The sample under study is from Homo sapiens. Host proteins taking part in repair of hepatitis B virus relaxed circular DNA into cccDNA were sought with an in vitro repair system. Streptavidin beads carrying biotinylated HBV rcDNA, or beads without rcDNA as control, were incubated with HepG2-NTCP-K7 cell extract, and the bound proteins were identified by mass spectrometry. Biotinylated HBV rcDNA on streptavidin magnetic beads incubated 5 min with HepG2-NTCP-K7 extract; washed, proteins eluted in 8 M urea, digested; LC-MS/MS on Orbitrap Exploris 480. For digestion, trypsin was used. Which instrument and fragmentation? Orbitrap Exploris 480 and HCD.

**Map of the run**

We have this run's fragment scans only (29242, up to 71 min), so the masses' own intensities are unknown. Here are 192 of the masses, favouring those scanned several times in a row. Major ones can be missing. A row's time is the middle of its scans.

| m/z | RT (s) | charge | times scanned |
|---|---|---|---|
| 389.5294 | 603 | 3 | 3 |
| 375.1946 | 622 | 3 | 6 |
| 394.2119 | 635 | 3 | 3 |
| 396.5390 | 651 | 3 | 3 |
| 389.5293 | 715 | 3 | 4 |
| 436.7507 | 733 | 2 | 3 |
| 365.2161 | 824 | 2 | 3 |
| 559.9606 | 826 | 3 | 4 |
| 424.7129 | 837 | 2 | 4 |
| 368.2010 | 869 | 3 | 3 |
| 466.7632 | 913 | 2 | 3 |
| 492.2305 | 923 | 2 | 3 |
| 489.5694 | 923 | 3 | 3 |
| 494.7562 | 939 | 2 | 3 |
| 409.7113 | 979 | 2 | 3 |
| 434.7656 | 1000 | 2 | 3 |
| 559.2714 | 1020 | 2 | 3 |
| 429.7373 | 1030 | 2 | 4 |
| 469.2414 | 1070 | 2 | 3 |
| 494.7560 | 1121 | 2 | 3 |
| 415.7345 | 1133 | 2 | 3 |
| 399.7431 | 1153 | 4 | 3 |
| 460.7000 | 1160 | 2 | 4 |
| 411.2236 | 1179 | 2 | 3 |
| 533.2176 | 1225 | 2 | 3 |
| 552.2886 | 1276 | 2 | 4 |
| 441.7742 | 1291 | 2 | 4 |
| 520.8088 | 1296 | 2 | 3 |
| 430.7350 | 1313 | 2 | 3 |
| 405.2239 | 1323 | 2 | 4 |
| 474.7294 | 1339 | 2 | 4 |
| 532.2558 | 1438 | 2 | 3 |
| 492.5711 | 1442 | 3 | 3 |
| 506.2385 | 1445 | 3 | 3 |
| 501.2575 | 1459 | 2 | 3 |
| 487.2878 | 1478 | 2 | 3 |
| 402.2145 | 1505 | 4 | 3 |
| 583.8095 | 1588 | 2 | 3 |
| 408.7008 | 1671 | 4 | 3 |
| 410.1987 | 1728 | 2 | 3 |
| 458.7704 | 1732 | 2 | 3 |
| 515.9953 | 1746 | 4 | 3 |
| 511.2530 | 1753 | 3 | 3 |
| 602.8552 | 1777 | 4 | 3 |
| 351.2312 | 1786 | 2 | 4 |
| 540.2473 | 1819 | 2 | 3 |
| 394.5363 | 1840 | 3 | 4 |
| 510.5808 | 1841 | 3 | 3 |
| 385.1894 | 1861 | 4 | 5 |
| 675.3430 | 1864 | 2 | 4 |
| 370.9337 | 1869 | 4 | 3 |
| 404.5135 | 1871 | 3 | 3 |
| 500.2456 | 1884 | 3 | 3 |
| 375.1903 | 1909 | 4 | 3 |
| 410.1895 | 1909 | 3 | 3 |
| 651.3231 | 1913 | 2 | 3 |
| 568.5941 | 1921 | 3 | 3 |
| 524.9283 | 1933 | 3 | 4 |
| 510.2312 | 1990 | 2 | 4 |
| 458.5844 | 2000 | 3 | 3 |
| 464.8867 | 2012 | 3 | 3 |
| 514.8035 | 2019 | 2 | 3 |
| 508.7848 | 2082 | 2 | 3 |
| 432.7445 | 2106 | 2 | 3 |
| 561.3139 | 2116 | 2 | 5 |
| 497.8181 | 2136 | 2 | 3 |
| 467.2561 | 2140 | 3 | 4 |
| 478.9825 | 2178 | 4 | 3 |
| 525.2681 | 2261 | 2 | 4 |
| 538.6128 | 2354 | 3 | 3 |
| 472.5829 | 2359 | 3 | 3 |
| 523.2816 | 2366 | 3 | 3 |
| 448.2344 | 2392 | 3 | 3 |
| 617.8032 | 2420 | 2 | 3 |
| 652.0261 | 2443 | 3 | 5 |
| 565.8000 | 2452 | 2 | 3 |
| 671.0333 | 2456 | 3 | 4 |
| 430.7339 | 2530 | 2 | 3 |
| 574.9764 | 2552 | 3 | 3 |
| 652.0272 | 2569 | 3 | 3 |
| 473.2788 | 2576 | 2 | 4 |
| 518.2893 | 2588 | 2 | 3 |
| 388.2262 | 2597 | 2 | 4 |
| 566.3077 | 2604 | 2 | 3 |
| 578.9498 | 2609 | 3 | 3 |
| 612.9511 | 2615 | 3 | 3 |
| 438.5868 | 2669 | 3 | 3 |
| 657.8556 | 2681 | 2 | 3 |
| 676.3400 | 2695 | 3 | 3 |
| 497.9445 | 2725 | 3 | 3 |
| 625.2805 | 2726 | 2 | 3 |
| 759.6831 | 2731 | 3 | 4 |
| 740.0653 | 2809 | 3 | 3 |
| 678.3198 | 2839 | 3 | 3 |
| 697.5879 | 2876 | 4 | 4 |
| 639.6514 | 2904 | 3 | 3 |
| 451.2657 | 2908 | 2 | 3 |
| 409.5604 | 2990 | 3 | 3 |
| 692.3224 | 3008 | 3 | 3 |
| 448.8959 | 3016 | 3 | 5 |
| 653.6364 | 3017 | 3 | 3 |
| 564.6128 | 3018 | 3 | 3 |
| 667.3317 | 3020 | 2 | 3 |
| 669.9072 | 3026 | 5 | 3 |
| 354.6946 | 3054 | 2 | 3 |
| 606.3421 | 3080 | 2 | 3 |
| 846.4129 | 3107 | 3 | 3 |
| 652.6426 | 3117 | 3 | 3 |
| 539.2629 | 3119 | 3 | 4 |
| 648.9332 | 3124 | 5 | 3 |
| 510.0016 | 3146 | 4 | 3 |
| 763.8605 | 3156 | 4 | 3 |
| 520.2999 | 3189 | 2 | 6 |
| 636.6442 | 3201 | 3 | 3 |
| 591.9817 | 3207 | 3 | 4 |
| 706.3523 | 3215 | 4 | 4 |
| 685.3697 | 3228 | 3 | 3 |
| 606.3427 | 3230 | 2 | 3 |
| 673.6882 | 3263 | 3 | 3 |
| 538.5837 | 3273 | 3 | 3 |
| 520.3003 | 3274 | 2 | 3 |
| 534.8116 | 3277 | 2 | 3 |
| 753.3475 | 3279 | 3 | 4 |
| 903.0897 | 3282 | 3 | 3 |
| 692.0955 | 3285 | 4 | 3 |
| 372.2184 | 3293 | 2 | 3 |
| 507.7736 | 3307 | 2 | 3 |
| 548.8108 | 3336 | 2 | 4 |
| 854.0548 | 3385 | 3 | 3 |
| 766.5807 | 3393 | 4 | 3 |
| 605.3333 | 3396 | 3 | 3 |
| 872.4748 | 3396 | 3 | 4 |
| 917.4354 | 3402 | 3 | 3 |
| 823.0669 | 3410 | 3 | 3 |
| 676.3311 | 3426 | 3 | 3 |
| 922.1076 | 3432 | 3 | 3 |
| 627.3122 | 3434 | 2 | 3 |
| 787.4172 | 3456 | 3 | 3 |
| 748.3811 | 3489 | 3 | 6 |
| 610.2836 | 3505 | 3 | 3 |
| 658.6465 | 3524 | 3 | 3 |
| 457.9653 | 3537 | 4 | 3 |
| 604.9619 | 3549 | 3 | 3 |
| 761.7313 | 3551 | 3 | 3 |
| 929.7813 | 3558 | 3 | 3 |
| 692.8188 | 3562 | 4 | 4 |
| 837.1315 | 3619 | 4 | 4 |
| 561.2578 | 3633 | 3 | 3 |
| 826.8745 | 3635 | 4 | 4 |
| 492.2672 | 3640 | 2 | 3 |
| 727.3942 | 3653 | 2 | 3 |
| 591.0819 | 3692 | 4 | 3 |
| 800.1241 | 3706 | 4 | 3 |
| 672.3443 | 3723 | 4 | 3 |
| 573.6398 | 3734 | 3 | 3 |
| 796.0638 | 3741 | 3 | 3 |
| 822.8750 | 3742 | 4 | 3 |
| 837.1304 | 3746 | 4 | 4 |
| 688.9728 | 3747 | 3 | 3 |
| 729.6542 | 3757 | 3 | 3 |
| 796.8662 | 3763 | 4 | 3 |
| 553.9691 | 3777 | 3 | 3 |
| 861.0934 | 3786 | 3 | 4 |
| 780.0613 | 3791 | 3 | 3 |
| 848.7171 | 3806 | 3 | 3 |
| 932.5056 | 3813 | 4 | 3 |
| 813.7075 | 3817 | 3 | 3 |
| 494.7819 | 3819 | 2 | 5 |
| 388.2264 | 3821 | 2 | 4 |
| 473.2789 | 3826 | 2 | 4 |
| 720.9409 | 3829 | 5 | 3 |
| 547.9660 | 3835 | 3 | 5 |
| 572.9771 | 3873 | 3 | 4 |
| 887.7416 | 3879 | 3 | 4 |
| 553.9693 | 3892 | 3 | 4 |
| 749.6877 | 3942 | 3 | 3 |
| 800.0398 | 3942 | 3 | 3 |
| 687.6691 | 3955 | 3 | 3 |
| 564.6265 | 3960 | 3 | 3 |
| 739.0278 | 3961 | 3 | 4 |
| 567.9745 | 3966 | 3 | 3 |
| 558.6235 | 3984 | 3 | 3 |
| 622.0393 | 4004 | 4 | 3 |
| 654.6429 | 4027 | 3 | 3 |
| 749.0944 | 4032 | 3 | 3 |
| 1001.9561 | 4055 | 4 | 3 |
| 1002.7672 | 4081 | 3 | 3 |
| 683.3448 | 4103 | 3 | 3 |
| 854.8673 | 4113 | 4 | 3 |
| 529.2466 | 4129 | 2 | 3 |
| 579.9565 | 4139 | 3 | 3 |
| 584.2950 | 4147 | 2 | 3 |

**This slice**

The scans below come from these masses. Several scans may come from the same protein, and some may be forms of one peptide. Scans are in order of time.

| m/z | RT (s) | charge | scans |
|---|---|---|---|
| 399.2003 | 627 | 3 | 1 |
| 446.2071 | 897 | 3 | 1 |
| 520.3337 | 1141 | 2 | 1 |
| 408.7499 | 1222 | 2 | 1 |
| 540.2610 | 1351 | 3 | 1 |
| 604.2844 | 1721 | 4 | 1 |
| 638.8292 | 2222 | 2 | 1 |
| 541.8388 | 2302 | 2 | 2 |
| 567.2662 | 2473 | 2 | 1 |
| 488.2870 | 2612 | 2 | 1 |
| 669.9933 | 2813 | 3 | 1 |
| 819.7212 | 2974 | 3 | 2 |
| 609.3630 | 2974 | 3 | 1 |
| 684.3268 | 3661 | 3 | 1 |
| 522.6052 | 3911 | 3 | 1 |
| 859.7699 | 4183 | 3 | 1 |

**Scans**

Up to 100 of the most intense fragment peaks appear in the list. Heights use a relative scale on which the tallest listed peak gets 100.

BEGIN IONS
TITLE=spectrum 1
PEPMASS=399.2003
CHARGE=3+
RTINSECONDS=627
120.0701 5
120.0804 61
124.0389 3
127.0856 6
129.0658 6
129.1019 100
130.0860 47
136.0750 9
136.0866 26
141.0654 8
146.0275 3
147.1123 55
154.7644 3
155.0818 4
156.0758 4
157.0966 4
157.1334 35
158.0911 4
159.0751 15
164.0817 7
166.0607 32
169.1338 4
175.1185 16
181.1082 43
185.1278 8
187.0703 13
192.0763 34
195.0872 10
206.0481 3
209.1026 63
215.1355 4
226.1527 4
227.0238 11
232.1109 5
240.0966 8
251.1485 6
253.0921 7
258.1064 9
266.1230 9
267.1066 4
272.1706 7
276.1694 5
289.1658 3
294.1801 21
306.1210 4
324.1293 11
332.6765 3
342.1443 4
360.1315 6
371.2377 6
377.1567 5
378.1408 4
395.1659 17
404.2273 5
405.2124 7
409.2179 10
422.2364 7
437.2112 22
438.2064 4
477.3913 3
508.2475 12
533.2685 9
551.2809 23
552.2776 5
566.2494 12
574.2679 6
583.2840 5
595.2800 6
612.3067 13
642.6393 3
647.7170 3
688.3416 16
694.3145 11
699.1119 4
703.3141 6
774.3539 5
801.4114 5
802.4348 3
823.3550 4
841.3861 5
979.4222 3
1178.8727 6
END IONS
Fragment assignments: 120.0804 = imm(F); 129.1019 = y1-18; 130.0860 = y1-17; 147.1123 = y1; 181.1082 = a2; 209.1026 = b2; 266.1230 = b3; 276.1694 = y2-18; 294.1801 = y2; 306.1210 = internal-HGE-18; 324.1293 = internal-HGE; 377.1567 = b4-18; 395.1659 = b4; 404.2273 = y3-18; 405.2124 = y3-17; 422.2364 = y3; 437.2112 = internal-HGEL; 508.2475 = b5; 533.2685 = y4-18; 551.2809 = y4; 688.3416 = y5; 774.3539 = b7; 801.4114 = y6
Sequence: AHGELHEQFK
Estimated confidence: 99%
Runners-up: none found

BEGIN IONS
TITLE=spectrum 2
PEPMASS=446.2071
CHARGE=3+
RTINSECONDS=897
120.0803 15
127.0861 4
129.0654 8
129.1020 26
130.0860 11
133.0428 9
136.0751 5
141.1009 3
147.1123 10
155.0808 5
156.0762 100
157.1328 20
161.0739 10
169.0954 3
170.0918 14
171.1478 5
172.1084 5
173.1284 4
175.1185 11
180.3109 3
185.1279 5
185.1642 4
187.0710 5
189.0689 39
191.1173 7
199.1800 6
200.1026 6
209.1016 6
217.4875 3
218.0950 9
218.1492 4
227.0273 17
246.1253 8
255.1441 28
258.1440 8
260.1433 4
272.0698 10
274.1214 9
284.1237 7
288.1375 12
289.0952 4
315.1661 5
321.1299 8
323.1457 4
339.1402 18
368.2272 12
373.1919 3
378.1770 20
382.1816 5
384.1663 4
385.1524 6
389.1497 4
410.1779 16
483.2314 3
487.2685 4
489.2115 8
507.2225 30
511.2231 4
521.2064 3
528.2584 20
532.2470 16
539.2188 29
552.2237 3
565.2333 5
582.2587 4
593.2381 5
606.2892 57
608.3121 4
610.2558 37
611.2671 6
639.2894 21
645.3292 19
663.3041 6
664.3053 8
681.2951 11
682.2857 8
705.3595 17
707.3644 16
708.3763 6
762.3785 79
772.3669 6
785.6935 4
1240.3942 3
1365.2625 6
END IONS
Fragment assignments: 133.0428 = imm(C(cam)); 156.0762 = y1; 255.1441 = y2; 321.1299 = b3-18; 323.1457 = internal-NHA; 339.1402 = b3; 368.2272 = y3; 373.1919 = internal-C[Carbamidomethyl]LV; 382.1816 = a4; 410.1779 = b4; 511.2231 = a5; 521.2064 = b5-18; 528.2584 = y4; 539.2188 = b5; 582.2587 = b11-18(2+); 610.2558 = b6; 639.2894 = y5-17; 681.2951 = b7
Sequence: SNHAEAAQC[Carbamidomethyl]LVH
Estimated confidence: 99%
Runners-up: none found

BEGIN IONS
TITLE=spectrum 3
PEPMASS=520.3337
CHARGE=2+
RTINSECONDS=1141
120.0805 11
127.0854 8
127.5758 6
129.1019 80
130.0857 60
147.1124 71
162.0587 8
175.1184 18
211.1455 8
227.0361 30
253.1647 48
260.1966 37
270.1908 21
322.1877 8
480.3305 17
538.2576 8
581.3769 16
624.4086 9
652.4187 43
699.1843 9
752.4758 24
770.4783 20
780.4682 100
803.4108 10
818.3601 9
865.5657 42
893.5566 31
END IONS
Fragment assignments: 129.1019 = y1-18; 130.0857 = y1-17; 147.1124 = y1; 211.1455 = internal-PI; 253.1647 = b2-17; 260.1966 = y2; 270.1908 = b2; 480.3305 = b4; 581.3769 = b5; 652.4187 = b6; 752.4758 = y7-18; 770.4783 = y7; 780.4682 = b7; 865.5657 = a8; 893.5566 = b8
Sequence: LRPITAQLK
Estimated confidence: 99%
Runners-up: none found

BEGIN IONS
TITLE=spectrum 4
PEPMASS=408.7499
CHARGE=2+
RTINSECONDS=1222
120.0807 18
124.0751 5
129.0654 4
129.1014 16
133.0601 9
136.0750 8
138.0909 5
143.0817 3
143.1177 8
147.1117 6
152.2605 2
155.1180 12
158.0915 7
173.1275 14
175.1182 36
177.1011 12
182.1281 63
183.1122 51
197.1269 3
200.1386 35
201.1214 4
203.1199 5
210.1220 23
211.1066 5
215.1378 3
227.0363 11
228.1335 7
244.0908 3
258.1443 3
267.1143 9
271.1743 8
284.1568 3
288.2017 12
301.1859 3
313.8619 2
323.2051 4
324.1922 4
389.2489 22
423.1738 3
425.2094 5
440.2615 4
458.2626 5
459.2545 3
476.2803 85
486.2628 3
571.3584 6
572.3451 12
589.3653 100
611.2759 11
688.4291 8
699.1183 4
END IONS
Fragment assignments: 158.0915 = y1-17; 173.1275 = internal-LS-28; 175.1182 = y1; 183.1122 = internal-LS-18; 197.1269 = internal-TL-18; 200.1386 = a2; 201.1214 = internal-LS; 210.1220 = b2-18; 211.1066 = b2-17; 215.1378 = internal-TL; 228.1335 = b2; 271.1743 = y2-17; 288.2017 = y2; 323.2051 = b3-18; 324.1922 = b3-17; 389.2489 = y3; 459.2545 = y4-17; 476.2803 = y4; 571.3584 = y5-18; 589.3653 = y5; 688.4291 = y6
Sequence: QVLSTLR
Estimated confidence: 99%
Runners-up: none found

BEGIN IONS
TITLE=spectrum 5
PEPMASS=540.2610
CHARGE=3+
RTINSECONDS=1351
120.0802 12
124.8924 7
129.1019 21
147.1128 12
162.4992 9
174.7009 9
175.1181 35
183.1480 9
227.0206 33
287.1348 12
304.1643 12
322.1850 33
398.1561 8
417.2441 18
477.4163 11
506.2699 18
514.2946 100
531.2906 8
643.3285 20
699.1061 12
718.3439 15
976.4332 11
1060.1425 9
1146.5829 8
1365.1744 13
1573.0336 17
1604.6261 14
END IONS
Fragment assignments: 175.1181 = y1; 287.1348 = y2-17; 304.1643 = y2; 322.1850 = b3; 417.2441 = y3; 506.2699 = b5; 514.2946 = y4; 643.3285 = y5; 718.3439 = b7; 976.4332 = b9
Sequence: ALHPSPDEEEPIER
Estimated confidence: 99%
Runners-up: none found

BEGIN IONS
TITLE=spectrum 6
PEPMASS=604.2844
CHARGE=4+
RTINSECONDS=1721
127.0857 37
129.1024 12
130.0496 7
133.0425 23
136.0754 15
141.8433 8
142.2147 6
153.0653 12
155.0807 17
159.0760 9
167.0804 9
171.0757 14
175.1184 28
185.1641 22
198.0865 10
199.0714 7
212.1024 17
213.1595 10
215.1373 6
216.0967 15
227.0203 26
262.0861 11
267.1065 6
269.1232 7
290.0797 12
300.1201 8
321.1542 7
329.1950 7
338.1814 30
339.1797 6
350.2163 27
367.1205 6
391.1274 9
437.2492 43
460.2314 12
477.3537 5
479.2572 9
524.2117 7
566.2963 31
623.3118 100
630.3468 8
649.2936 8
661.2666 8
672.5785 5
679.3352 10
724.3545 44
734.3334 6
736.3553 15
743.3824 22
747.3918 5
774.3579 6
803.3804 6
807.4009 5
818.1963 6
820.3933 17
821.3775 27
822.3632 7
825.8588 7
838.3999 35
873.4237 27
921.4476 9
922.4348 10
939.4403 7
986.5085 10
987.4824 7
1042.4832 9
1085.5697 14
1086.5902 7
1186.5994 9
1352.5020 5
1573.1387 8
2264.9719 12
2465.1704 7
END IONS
Fragment assignments: 133.0425 = imm(C(cam)); 136.0754 = imm(Y); 159.0760 = internal-TG; 175.1184 = y1; 185.1641 = a2; 198.0865 = internal-TN-18; 213.1595 = b2; 216.0967 = internal-TN; 262.0861 = internal-TC[Carbamidomethyl]; 267.1065 = internal-HE; 290.0797 = internal-C[Carbamidomethyl]E; 321.1542 = y2-17; 338.1814 = y2; 350.2163 = b3; 391.1274 = internal-TC[Carbamidomethyl]E; 437.2492 = y3; 479.2572 = b4; 566.2963 = y4; 623.3118 = y5; 679.3352 = b6; 724.3545 = y6; 736.3553 = b7; 820.3933 = y7-18; 821.3775 = y7-17; 838.3999 = y7; 873.4237 = b8; 921.4476 = y8-18; 922.4348 = y8-17; 939.4403 = y8; 986.5085 = b9; 1085.5697 = b10; 1186.5994 = b11
Sequence: VLHEAEGHIVTC[Carbamidomethyl]ETNTGEVYR
Estimated confidence: 90%
Runners-up: none found

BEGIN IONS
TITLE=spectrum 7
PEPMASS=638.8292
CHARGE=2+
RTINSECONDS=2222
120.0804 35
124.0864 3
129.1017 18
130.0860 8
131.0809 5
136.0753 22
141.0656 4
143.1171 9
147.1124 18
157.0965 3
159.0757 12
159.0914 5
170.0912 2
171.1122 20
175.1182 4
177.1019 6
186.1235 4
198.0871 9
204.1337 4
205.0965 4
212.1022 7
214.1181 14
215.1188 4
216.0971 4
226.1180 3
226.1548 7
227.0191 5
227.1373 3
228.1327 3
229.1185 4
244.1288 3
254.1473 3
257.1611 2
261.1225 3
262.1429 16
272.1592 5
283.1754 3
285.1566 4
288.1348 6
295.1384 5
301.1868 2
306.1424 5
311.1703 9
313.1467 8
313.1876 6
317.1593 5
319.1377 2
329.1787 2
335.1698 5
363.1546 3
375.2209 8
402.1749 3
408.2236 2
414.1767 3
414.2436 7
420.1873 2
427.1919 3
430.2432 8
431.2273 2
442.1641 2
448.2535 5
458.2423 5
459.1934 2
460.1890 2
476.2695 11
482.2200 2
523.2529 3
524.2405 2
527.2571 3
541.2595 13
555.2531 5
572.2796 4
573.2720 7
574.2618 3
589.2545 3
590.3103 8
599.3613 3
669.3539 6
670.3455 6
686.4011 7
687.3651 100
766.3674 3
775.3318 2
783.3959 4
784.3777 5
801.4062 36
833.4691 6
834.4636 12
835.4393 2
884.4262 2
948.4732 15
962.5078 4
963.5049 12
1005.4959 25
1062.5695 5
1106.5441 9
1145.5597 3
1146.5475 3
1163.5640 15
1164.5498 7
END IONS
Fragment assignments: 120.0804 = imm(F); 129.1017 = y1-18; 130.0860 = y1-17; 131.0809 = internal-GT-28; 141.0656 = internal-GT-18; 143.1171 = a2; 147.1124 = y1; 159.0757 = internal-GT; 171.1122 = b2; 177.1019 = internal-GF-28; 198.0871 = internal-NT-18; 205.0965 = internal-GF; 212.1022 = internal-NP; 216.0971 = internal-NT; 229.1185 = internal-LD; 244.1288 = y2-18; 254.1473 = b3-18; 272.1592 = b3; 288.1348 = internal-TGF-18; 295.1384 = internal-PNT-18; 301.1868 = a4; 306.1424 = internal-TGF; 311.1703 = b4-18; 313.1467 = internal-PNT; 319.1377 = internal-GFN; 329.1787 = b4; 375.2209 = y3; 420.1873 = internal-TGFN; 427.1919 = internal-NPNT; 458.2423 = b5-18; 476.2695 = y4; 541.2595 = internal-PNTLD; 572.2796 = b6-18; 590.3103 = y5; 669.3539 = y6-18; 687.3651 = y6; 783.3959 = y7-18; 801.4062 = y7; 884.4262 = b9-18; 948.4732 = y8; 1005.4959 = y9; 1106.5441 = y10; 1145.5597 = y11-18; 1146.5475 = y11-17; 1163.5640 = y11
Sequence: LGTGFNPNTLDK
Estimated confidence: 99%
Runners-up: none found

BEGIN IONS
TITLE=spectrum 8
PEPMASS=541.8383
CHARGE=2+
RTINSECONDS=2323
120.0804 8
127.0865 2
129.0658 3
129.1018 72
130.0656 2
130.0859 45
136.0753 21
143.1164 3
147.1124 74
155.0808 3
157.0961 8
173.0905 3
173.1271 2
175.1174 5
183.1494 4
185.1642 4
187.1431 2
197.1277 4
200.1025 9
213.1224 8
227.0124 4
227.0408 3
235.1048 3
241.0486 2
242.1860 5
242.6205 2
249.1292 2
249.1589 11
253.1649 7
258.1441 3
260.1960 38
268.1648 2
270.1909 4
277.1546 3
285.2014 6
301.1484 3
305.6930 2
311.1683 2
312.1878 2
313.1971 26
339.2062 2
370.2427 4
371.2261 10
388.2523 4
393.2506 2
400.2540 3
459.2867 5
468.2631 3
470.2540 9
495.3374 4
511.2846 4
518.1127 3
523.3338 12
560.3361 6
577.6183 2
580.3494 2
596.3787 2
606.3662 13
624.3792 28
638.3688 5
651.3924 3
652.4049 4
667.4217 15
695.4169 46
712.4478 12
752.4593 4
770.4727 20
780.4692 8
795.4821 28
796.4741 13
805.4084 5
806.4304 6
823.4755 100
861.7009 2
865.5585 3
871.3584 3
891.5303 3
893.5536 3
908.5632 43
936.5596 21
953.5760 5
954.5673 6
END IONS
Compared with scan 3, this peptide measures about 43.01 Da heavier. Recurring here: that scan's y1, y2 and y7. Shifted by that mass: scan 3's b2 to 313.1971, b4 to 523.3338, b5 to 624.3792, b6 to 695.4169, b7 to 823.4755.
Fragment assignments: 129.1018 = a1; 130.0859 = y1-17; 147.1124 = y1; 155.0808 = internal-TA-18; 157.0961 = b1; 173.0905 = internal-TA; 200.1025 = internal-AQ; 242.1860 = y2-18; 253.1649 = b4-18(2+); 260.1960 = y2; 285.2014 = a2; 301.1484 = internal-TAQ; 312.1878 = internal-PIT; 313.1971 = b2; 339.2062 = b6-18(2+); 370.2427 = y3-18; 371.2261 = y3-17; 388.2523 = y3; 459.2867 = y4; 495.3374 = a4; 511.2846 = internal-PITAQ; 523.3338 = b4; 560.3361 = y5; 606.3662 = b5-18; 624.3792 = b5; 667.4217 = a6; 695.4169 = b6; 752.4593 = y7-18; 770.4727 = y7; 795.4821 = a7; 823.4755 = b7; 908.5632 = y8-18; 936.5596 = b8
Sequence: [Carbamyl]-LRPITAQLK
Estimated confidence: 90%
Runners-up: none found

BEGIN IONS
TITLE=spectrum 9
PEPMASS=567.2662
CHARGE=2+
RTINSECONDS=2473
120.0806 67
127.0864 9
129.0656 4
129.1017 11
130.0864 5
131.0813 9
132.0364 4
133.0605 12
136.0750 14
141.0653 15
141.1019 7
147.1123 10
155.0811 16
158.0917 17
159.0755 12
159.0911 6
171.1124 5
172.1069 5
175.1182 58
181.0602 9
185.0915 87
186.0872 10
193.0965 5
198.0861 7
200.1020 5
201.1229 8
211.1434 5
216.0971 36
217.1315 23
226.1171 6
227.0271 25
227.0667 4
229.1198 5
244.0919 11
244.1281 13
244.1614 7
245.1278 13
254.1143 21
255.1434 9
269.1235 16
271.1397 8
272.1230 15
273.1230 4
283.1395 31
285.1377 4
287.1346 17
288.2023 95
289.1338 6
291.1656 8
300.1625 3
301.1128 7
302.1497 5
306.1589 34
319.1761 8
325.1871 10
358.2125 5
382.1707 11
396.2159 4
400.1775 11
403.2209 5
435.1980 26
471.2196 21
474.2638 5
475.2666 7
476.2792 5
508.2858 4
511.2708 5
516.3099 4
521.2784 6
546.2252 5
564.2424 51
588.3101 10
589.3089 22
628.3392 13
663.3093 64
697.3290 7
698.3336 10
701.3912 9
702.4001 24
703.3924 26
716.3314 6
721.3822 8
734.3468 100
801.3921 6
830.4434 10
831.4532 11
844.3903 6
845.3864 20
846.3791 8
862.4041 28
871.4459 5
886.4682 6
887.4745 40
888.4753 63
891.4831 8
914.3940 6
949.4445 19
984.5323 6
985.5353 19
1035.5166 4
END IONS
Fragment assignments: 158.0917 = y1-17; 175.1182 = y1; 185.0915 = b2; 244.1281 = a3; 254.1143 = b3-18; 269.1235 = internal-ASQ-18; 272.1230 = b3; 287.1346 = internal-ASQ; 289.1338 = y2-17; 306.1589 = y2; 382.1707 = b4-18; 400.1775 = b4; 435.1980 = y3; 471.2196 = b5; 564.2424 = y4; 663.3093 = y5; 716.3314 = y6-18; 734.3468 = y6; 844.3903 = y7-18; 845.3864 = y7-17; 862.4041 = y7; 949.4445 = y8
Sequence: [Acetyl]-AASQAVEEMR
Estimated confidence: 99%
Runners-up: none found
Another precursor seems to contribute: FPGQLNADLR, charge 2, m/z 565.80; its peaks: 245.1278 = b2; 288.2023 = y2; 302.1497 = b3; 474.2638 = y4; 588.3101 = y5; 701.3912 = y6; 886.4682 = y8

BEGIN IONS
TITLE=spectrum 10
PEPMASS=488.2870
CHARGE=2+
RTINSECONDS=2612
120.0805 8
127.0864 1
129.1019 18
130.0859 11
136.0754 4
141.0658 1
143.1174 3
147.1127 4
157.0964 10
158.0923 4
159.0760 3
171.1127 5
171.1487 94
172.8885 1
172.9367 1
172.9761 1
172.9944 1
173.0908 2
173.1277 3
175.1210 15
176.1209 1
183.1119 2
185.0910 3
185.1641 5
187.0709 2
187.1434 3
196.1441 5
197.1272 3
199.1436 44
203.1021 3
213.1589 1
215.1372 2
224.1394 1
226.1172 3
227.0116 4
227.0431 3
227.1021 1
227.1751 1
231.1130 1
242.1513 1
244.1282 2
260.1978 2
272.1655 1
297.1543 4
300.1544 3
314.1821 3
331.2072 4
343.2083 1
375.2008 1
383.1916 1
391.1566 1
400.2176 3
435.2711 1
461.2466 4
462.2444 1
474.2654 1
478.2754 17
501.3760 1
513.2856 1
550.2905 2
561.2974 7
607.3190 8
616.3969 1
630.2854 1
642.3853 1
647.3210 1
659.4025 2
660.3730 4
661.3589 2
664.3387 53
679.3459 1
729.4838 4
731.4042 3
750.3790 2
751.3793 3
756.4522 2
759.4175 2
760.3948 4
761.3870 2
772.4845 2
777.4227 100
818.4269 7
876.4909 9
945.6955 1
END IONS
Fragment assignments: 120.0805 = imm(F); 129.1019 = internal-GV-28; 143.1174 = internal-LG-28; 157.0964 = internal-GV; 158.0923 = y1-17; 159.0760 = internal-GE-28; 171.1127 = internal-LG; 171.1487 = a2; 175.1210 = y1; 185.1641 = internal-VL-28; 187.0709 = internal-GE; 199.1436 = b2; 213.1589 = internal-VL; 300.1544 = internal-LGE; 314.1821 = y3-17; 331.2072 = y3; 391.1566 = internal-GEFG; 461.2466 = y4-17; 478.2754 = y4; 607.3190 = y5; 664.3387 = y6; 759.4175 = y7-18; 760.3948 = y7-17; 777.4227 = y7; 876.4909 = y8
Sequence: VVLGEFGVR
Estimated confidence: 99%
Runners-up: none found

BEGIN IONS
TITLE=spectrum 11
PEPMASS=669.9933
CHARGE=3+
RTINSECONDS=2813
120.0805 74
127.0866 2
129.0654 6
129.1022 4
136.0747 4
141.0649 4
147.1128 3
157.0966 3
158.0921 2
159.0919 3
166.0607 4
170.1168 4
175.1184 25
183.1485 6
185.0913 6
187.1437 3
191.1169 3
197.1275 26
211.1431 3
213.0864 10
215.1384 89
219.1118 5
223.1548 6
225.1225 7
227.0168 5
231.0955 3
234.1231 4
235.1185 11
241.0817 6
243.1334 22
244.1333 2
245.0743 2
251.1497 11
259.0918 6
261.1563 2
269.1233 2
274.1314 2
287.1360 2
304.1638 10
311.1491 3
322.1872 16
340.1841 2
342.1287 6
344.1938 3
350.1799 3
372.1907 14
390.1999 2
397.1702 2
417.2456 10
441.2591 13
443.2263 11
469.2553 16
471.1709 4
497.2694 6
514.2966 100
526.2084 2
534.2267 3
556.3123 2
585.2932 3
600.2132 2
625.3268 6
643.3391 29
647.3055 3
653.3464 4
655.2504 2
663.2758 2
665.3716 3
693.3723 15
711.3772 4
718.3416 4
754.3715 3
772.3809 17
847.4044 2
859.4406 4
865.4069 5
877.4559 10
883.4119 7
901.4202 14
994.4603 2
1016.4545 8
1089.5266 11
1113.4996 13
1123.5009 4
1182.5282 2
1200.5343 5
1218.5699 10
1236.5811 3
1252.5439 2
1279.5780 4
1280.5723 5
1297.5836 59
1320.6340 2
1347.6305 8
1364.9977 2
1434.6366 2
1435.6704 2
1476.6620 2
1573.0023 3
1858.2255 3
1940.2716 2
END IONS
Compared with scan 5, the neutral mass is about 389.20 Da heavier. The peaks in common include that scan's y1, y2, y3, y4 and y5. Moved by the same mass: scan 5's b3 to 711.3772 (b6 here).
Fragment assignments: 120.0805 = imm(F); 157.0966 = internal-PS-28; 158.0921 = y1-17; 175.1184 = y1; 183.1485 = internal-PI-28; 185.0913 = internal-PS; 191.1169 = internal-FA-28; 211.1431 = internal-PI; 213.0864 = internal-PD; 215.1384 = a2; 219.1118 = internal-FA; 223.1548 = internal-LH-28; 225.1225 = b2-18; 231.0955 = internal-EE-28; 235.1185 = internal-HP; 241.0817 = internal-EE-18; 243.1334 = b2; 245.0743 = internal-DE; 251.1497 = internal-LH; 259.0918 = internal-EE; 261.1563 = internal-LF; 287.1360 = y2-17; 304.1638 = y2; 322.1872 = internal-ALH; 340.1841 = internal-EPI; 342.1287 = internal-PDE; 372.1907 = b3-18; 390.1999 = b3; 397.1702 = internal-PSPD; 417.2456 = y3; 443.2263 = b4-18; 469.2553 = internal-FALH; 471.1709 = internal-PDEE; 497.2694 = y4-17; 514.2966 = y4; 526.2084 = internal-PSPDE; 556.3123 = b5-18; 600.2132 = internal-PDEEE; 625.3268 = y5-18; 643.3391 = y5; 655.2504 = internal-PSPDEE; 693.3723 = b6-18; 711.3772 = b6; 754.3715 = y6-18; 772.3809 = y6; 877.4559 = b8-18; 883.4119 = y15(2+); 901.4202 = y7; 1016.4545 = y8; 1089.5266 = b10-18; 1113.4996 = y9; 1182.5282 = y10-18; 1200.5343 = y10; 1218.5699 = b11-18; 1236.5811 = b11; 1279.5780 = y11-18; 1280.5723 = y11-17; 1297.5836 = y11; 1347.6305 = b12-18; 1434.6366 = y12; 1476.6620 = b13-18
Sequence: ELFALHPSPDEEEPIER
Estimated confidence: 99%
Runners-up: none found

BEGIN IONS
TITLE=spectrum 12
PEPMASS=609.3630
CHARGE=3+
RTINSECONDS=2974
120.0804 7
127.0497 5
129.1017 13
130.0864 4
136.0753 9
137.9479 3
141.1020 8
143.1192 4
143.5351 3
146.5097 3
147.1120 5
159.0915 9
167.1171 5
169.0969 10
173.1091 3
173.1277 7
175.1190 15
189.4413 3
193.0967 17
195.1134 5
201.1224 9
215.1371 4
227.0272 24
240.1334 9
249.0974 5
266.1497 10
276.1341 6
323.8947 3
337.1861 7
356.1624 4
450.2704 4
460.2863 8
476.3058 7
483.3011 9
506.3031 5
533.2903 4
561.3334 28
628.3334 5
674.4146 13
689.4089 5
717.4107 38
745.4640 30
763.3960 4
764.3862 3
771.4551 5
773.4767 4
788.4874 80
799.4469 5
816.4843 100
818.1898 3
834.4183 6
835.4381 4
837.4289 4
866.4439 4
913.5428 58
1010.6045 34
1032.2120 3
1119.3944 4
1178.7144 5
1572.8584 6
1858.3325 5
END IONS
Fragment assignments: 141.1020 = internal-PA-28; 167.1171 = internal-PP-28; 169.0969 = internal-PA; 175.1190 = y1; 195.1134 = internal-PP; 215.1371 = internal-IT; 240.1334 = internal-PAA; 266.1497 = internal-PPA; 337.1861 = internal-PPAA; 450.2704 = internal-PPAAI; 460.2863 = y4; 483.3011 = b4; 561.3334 = y5; 674.4146 = y6; 717.4107 = b6; 745.4640 = y7; 788.4874 = a7; 799.4469 = b7-17; 816.4843 = b7; 913.5428 = b8; 1010.6045 = b9
Sequence: [Carbamyl]-GLLRPHVPPAAITTLAR
Estimated confidence: 85%
Runners-up: none found

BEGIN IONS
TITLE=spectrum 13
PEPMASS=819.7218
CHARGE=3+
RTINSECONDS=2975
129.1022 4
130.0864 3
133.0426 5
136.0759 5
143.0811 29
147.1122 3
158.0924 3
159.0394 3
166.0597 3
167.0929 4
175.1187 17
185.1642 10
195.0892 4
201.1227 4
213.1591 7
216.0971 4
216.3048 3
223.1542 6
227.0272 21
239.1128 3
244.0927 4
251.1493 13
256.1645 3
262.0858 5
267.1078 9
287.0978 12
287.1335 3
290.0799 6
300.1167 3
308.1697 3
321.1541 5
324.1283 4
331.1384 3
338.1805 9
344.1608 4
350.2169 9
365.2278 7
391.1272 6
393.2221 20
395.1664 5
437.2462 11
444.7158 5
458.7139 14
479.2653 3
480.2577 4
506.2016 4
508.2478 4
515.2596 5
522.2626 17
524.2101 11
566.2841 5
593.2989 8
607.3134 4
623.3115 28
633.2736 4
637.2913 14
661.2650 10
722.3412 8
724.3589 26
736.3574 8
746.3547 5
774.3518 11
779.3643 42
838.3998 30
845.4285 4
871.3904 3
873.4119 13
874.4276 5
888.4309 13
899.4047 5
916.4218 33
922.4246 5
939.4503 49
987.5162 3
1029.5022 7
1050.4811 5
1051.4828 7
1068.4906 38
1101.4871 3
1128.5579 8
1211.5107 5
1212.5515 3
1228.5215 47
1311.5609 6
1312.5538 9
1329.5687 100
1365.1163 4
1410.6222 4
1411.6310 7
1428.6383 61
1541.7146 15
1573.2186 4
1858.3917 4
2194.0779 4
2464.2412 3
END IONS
Compared with scan 6, the neutral mass is about 43.04 Da heavier. Recurring here: that scan's y1, y2, y3, y4, y5, y6, y7 and y8.
Fragment assignments: 133.0426 = imm(C(cam)); 136.0759 = imm(Y); 143.0811 = b1; 158.0924 = y1-17; 175.1187 = y1; 185.1642 = internal-IV-28; 201.1227 = internal-VT; 213.1591 = internal-IV; 216.0971 = internal-TN; 223.1542 = internal-LH-28; 239.1128 = internal-HE-28; 251.1493 = internal-LH; 256.1645 = b2; 262.0858 = internal-TC[Carbamidomethyl]; 267.1078 = internal-HE; 290.0799 = internal-C[Carbamidomethyl]E; 308.1697 = internal-GHI; 321.1541 = y2-17; 324.1283 = internal-EGH; 338.1805 = y2; 350.2169 = internal-HIV; 365.2278 = a3; 391.1272 = internal-TC[Carbamidomethyl]E; 393.2221 = b3; 395.1664 = internal-AEGH; 437.2462 = y3; 458.7139 = b8(2+); 515.2596 = b9(2+); 522.2626 = b4; 566.2841 = y4; 593.2989 = b5; 623.3115 = y5; 722.3412 = b6; 724.3589 = y6; 779.3643 = b7; 838.3998 = y7; 888.4309 = a8; 916.4218 = b8; 922.4246 = y8-17; 939.4503 = y8; 1029.5022 = b9; 1050.4811 = y9-18; 1068.4906 = y9; 1101.4871 = y19(2+); 1128.5579 = b10; 1228.5215 = y10; 1311.5609 = y11-18; 1312.5538 = y11-17; 1329.5687 = y11; 1410.6222 = y12-18; 1428.6383 = y12; 1541.7146 = y13
Sequence: [Carbamyl]-VLHEAEGHIVTC[Carbamidomethyl]ETNTGEVYR
Estimated confidence: 90%
Runners-up: none found

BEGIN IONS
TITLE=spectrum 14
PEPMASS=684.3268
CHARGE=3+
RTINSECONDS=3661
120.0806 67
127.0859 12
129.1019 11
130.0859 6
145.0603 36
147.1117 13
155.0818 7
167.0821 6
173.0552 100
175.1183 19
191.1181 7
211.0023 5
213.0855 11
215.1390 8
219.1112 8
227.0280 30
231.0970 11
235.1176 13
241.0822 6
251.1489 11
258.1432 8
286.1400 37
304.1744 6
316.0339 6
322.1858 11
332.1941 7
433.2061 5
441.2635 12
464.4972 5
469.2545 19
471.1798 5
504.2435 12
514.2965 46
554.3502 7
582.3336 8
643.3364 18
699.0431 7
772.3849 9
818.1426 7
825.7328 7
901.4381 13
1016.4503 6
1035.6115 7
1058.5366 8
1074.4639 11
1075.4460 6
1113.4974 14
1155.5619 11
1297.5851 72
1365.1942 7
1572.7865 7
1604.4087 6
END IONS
Relative to scan 11, this peptide measures about 43.00 Da heavier. Shared peaks include that scan's y1, y4, y5, y6, y8, y9 and y11. Shifted by that mass: that scan's b2 to 286.1400, b3 to 433.2061.
Fragment assignments: 120.0806 = imm(F); 145.0603 = a1; 173.0552 = b1; 175.1183 = y1; 191.1181 = internal-FA-28; 213.0855 = internal-PD; 219.1112 = internal-FA; 235.1176 = internal-HP; 251.1489 = internal-LH; 258.1432 = a2; 286.1400 = b2; 322.1858 = internal-ALH; 332.1941 = internal-LFA; 433.2061 = b3; 469.2545 = internal-FALH; 504.2435 = b4; 514.2965 = y4; 643.3364 = y5; 772.3849 = y6; 1016.4503 = y8; 1113.4974 = y9; 1297.5851 = y11
Sequence: [Carbamyl]-ELFALHPSPDEEEPIER
Estimated confidence: 90%
Runners-up: none found

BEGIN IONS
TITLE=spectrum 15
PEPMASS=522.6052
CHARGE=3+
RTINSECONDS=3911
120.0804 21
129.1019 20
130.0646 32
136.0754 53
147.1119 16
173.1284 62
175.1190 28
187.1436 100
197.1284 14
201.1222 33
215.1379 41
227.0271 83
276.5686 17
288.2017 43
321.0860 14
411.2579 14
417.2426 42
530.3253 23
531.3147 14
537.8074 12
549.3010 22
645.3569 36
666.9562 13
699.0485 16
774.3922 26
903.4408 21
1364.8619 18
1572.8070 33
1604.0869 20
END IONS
Fragment assignments: 136.0754 = imm(Y); 175.1190 = y1; 187.1436 = a2; 197.1284 = b2-18; 215.1379 = b2; 288.2017 = y2; 411.2579 = b4-18; 417.2426 = y3; 530.3253 = y4; 645.3569 = y5; 774.3922 = y6; 903.4408 = y7
Sequence: TILTYAEEDLELR
Estimated confidence: 99%
Runners-up: none found

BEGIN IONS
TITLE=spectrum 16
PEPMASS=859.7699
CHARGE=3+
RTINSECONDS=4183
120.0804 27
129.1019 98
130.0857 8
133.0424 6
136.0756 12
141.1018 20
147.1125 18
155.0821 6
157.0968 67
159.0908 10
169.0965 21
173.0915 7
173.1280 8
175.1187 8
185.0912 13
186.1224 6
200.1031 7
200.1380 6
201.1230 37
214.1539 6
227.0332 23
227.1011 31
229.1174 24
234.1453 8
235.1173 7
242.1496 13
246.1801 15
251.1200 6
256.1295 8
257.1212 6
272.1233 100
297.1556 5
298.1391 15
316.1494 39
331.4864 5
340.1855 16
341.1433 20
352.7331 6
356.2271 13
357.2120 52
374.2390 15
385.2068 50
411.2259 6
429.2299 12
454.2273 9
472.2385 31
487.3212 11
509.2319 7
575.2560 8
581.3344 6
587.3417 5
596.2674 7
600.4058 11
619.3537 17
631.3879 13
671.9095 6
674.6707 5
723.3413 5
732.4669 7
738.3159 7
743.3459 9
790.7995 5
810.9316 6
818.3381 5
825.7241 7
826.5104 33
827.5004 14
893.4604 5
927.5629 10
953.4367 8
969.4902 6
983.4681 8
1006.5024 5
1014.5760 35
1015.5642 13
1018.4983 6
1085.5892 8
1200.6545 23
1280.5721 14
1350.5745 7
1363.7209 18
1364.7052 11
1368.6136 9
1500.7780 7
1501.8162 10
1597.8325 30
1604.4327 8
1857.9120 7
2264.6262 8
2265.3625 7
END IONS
Fragment assignments: 129.1019 = a1; 130.0857 = y1-17; 133.0424 = imm(C(cam)); 136.0756 = imm(Y); 141.1018 = internal-PA-28; 147.1125 = y1; 157.0968 = b1; 169.0965 = internal-PA; 173.1280 = internal-IS-28; 185.0912 = internal-SP; 201.1230 = internal-IS; 214.1539 = internal-LQ-28; 227.1011 = internal-PE; 229.1174 = internal-DI; 235.1173 = internal-PH; 242.1496 = internal-LQ; 246.1801 = y2; 256.1295 = internal-SPA; 272.1233 = b2; 298.1391 = internal-APE; 316.1494 = internal-DIS; 340.1855 = internal-PEL; 341.1433 = internal-PEN; 356.2271 = y3-18; 357.2120 = a3; 374.2390 = y3; 385.2068 = b3; 454.2273 = b4-18; 472.2385 = b4; 487.3212 = y4; 509.2319 = internal-PAPEN; 575.2560 = internal-PENPH; 600.4058 = y5; 738.3159 = internal-PENPHY; 969.4902 = y16(2+); 1200.6545 = y10; 1363.7209 = y11; 1500.7780 = y12; 1597.8325 = y13
Sequence: [Carbamyl]-IDISPAPENPHYC[Carbamidomethyl]LTPELLQVK
Estimated confidence: 90%
Runners-up: none found

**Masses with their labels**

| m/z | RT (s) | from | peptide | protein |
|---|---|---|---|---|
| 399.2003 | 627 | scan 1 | AHGELHEQFK | DOCK7 |
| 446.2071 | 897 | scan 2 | SNHAEAAQC[Carbamidomethyl]LVH | DOCK7 |
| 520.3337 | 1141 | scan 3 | LRPITAQLK | DOCK7 |
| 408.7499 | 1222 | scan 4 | QVLSTLR | ARMC6 |
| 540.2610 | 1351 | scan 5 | ALHPSPDEEEPIER | DOCK7 |
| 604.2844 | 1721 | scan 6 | VLHEAEGHIVTC[Carbamidomethyl]ETNTGEVYR | SNRPD3 |
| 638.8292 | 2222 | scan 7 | LGTGFNPNTLDK | DOCK7 |
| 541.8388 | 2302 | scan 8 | [Carbamyl]-LRPITAQLK | DOCK7 |
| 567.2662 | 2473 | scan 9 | [Acetyl]-AASQAVEEMR | POLR1C |
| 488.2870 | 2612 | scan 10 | VVLGEFGVR | POLR1C |
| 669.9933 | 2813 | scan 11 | ELFALHPSPDEEEPIER | DOCK7 |
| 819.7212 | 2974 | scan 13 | [Carbamyl]-VLHEAEGHIVTC[Carbamidomethyl]ETNTGEVYR | SNRPD3 |
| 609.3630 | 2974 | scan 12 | [Carbamyl]-GLLRPHVPPAAITTLAR | DOCK7 |
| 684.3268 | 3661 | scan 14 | [Carbamyl]-ELFALHPSPDEEEPIER | DOCK7 |
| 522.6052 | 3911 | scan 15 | TILTYAEEDLELR | DOCK7 |
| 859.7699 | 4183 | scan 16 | [Carbamyl]-IDISPAPENPHYC[Carbamidomethyl]LTPELLQVK | DOCK7 |

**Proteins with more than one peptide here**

- Scans 1, 2, 3, 5, 7, 8, 11, 12, 14, 15 and 16: 9 peptides of Dedicator of cytokinesis protein 7 (DOCK7, Q96N67). These scans cover residues 134-145, 234-250, 311-327, 502-532, 1622-1634, 1702-1713 and 1953-1962 of its 2140 residues.
- Scans 9 and 10: 2 peptides of DNA-directed RNA polymerases I and III subunit RPAC1 (POLR1C, O15160). These scans cover residues 2-11 and 14-22 of its 346 residues.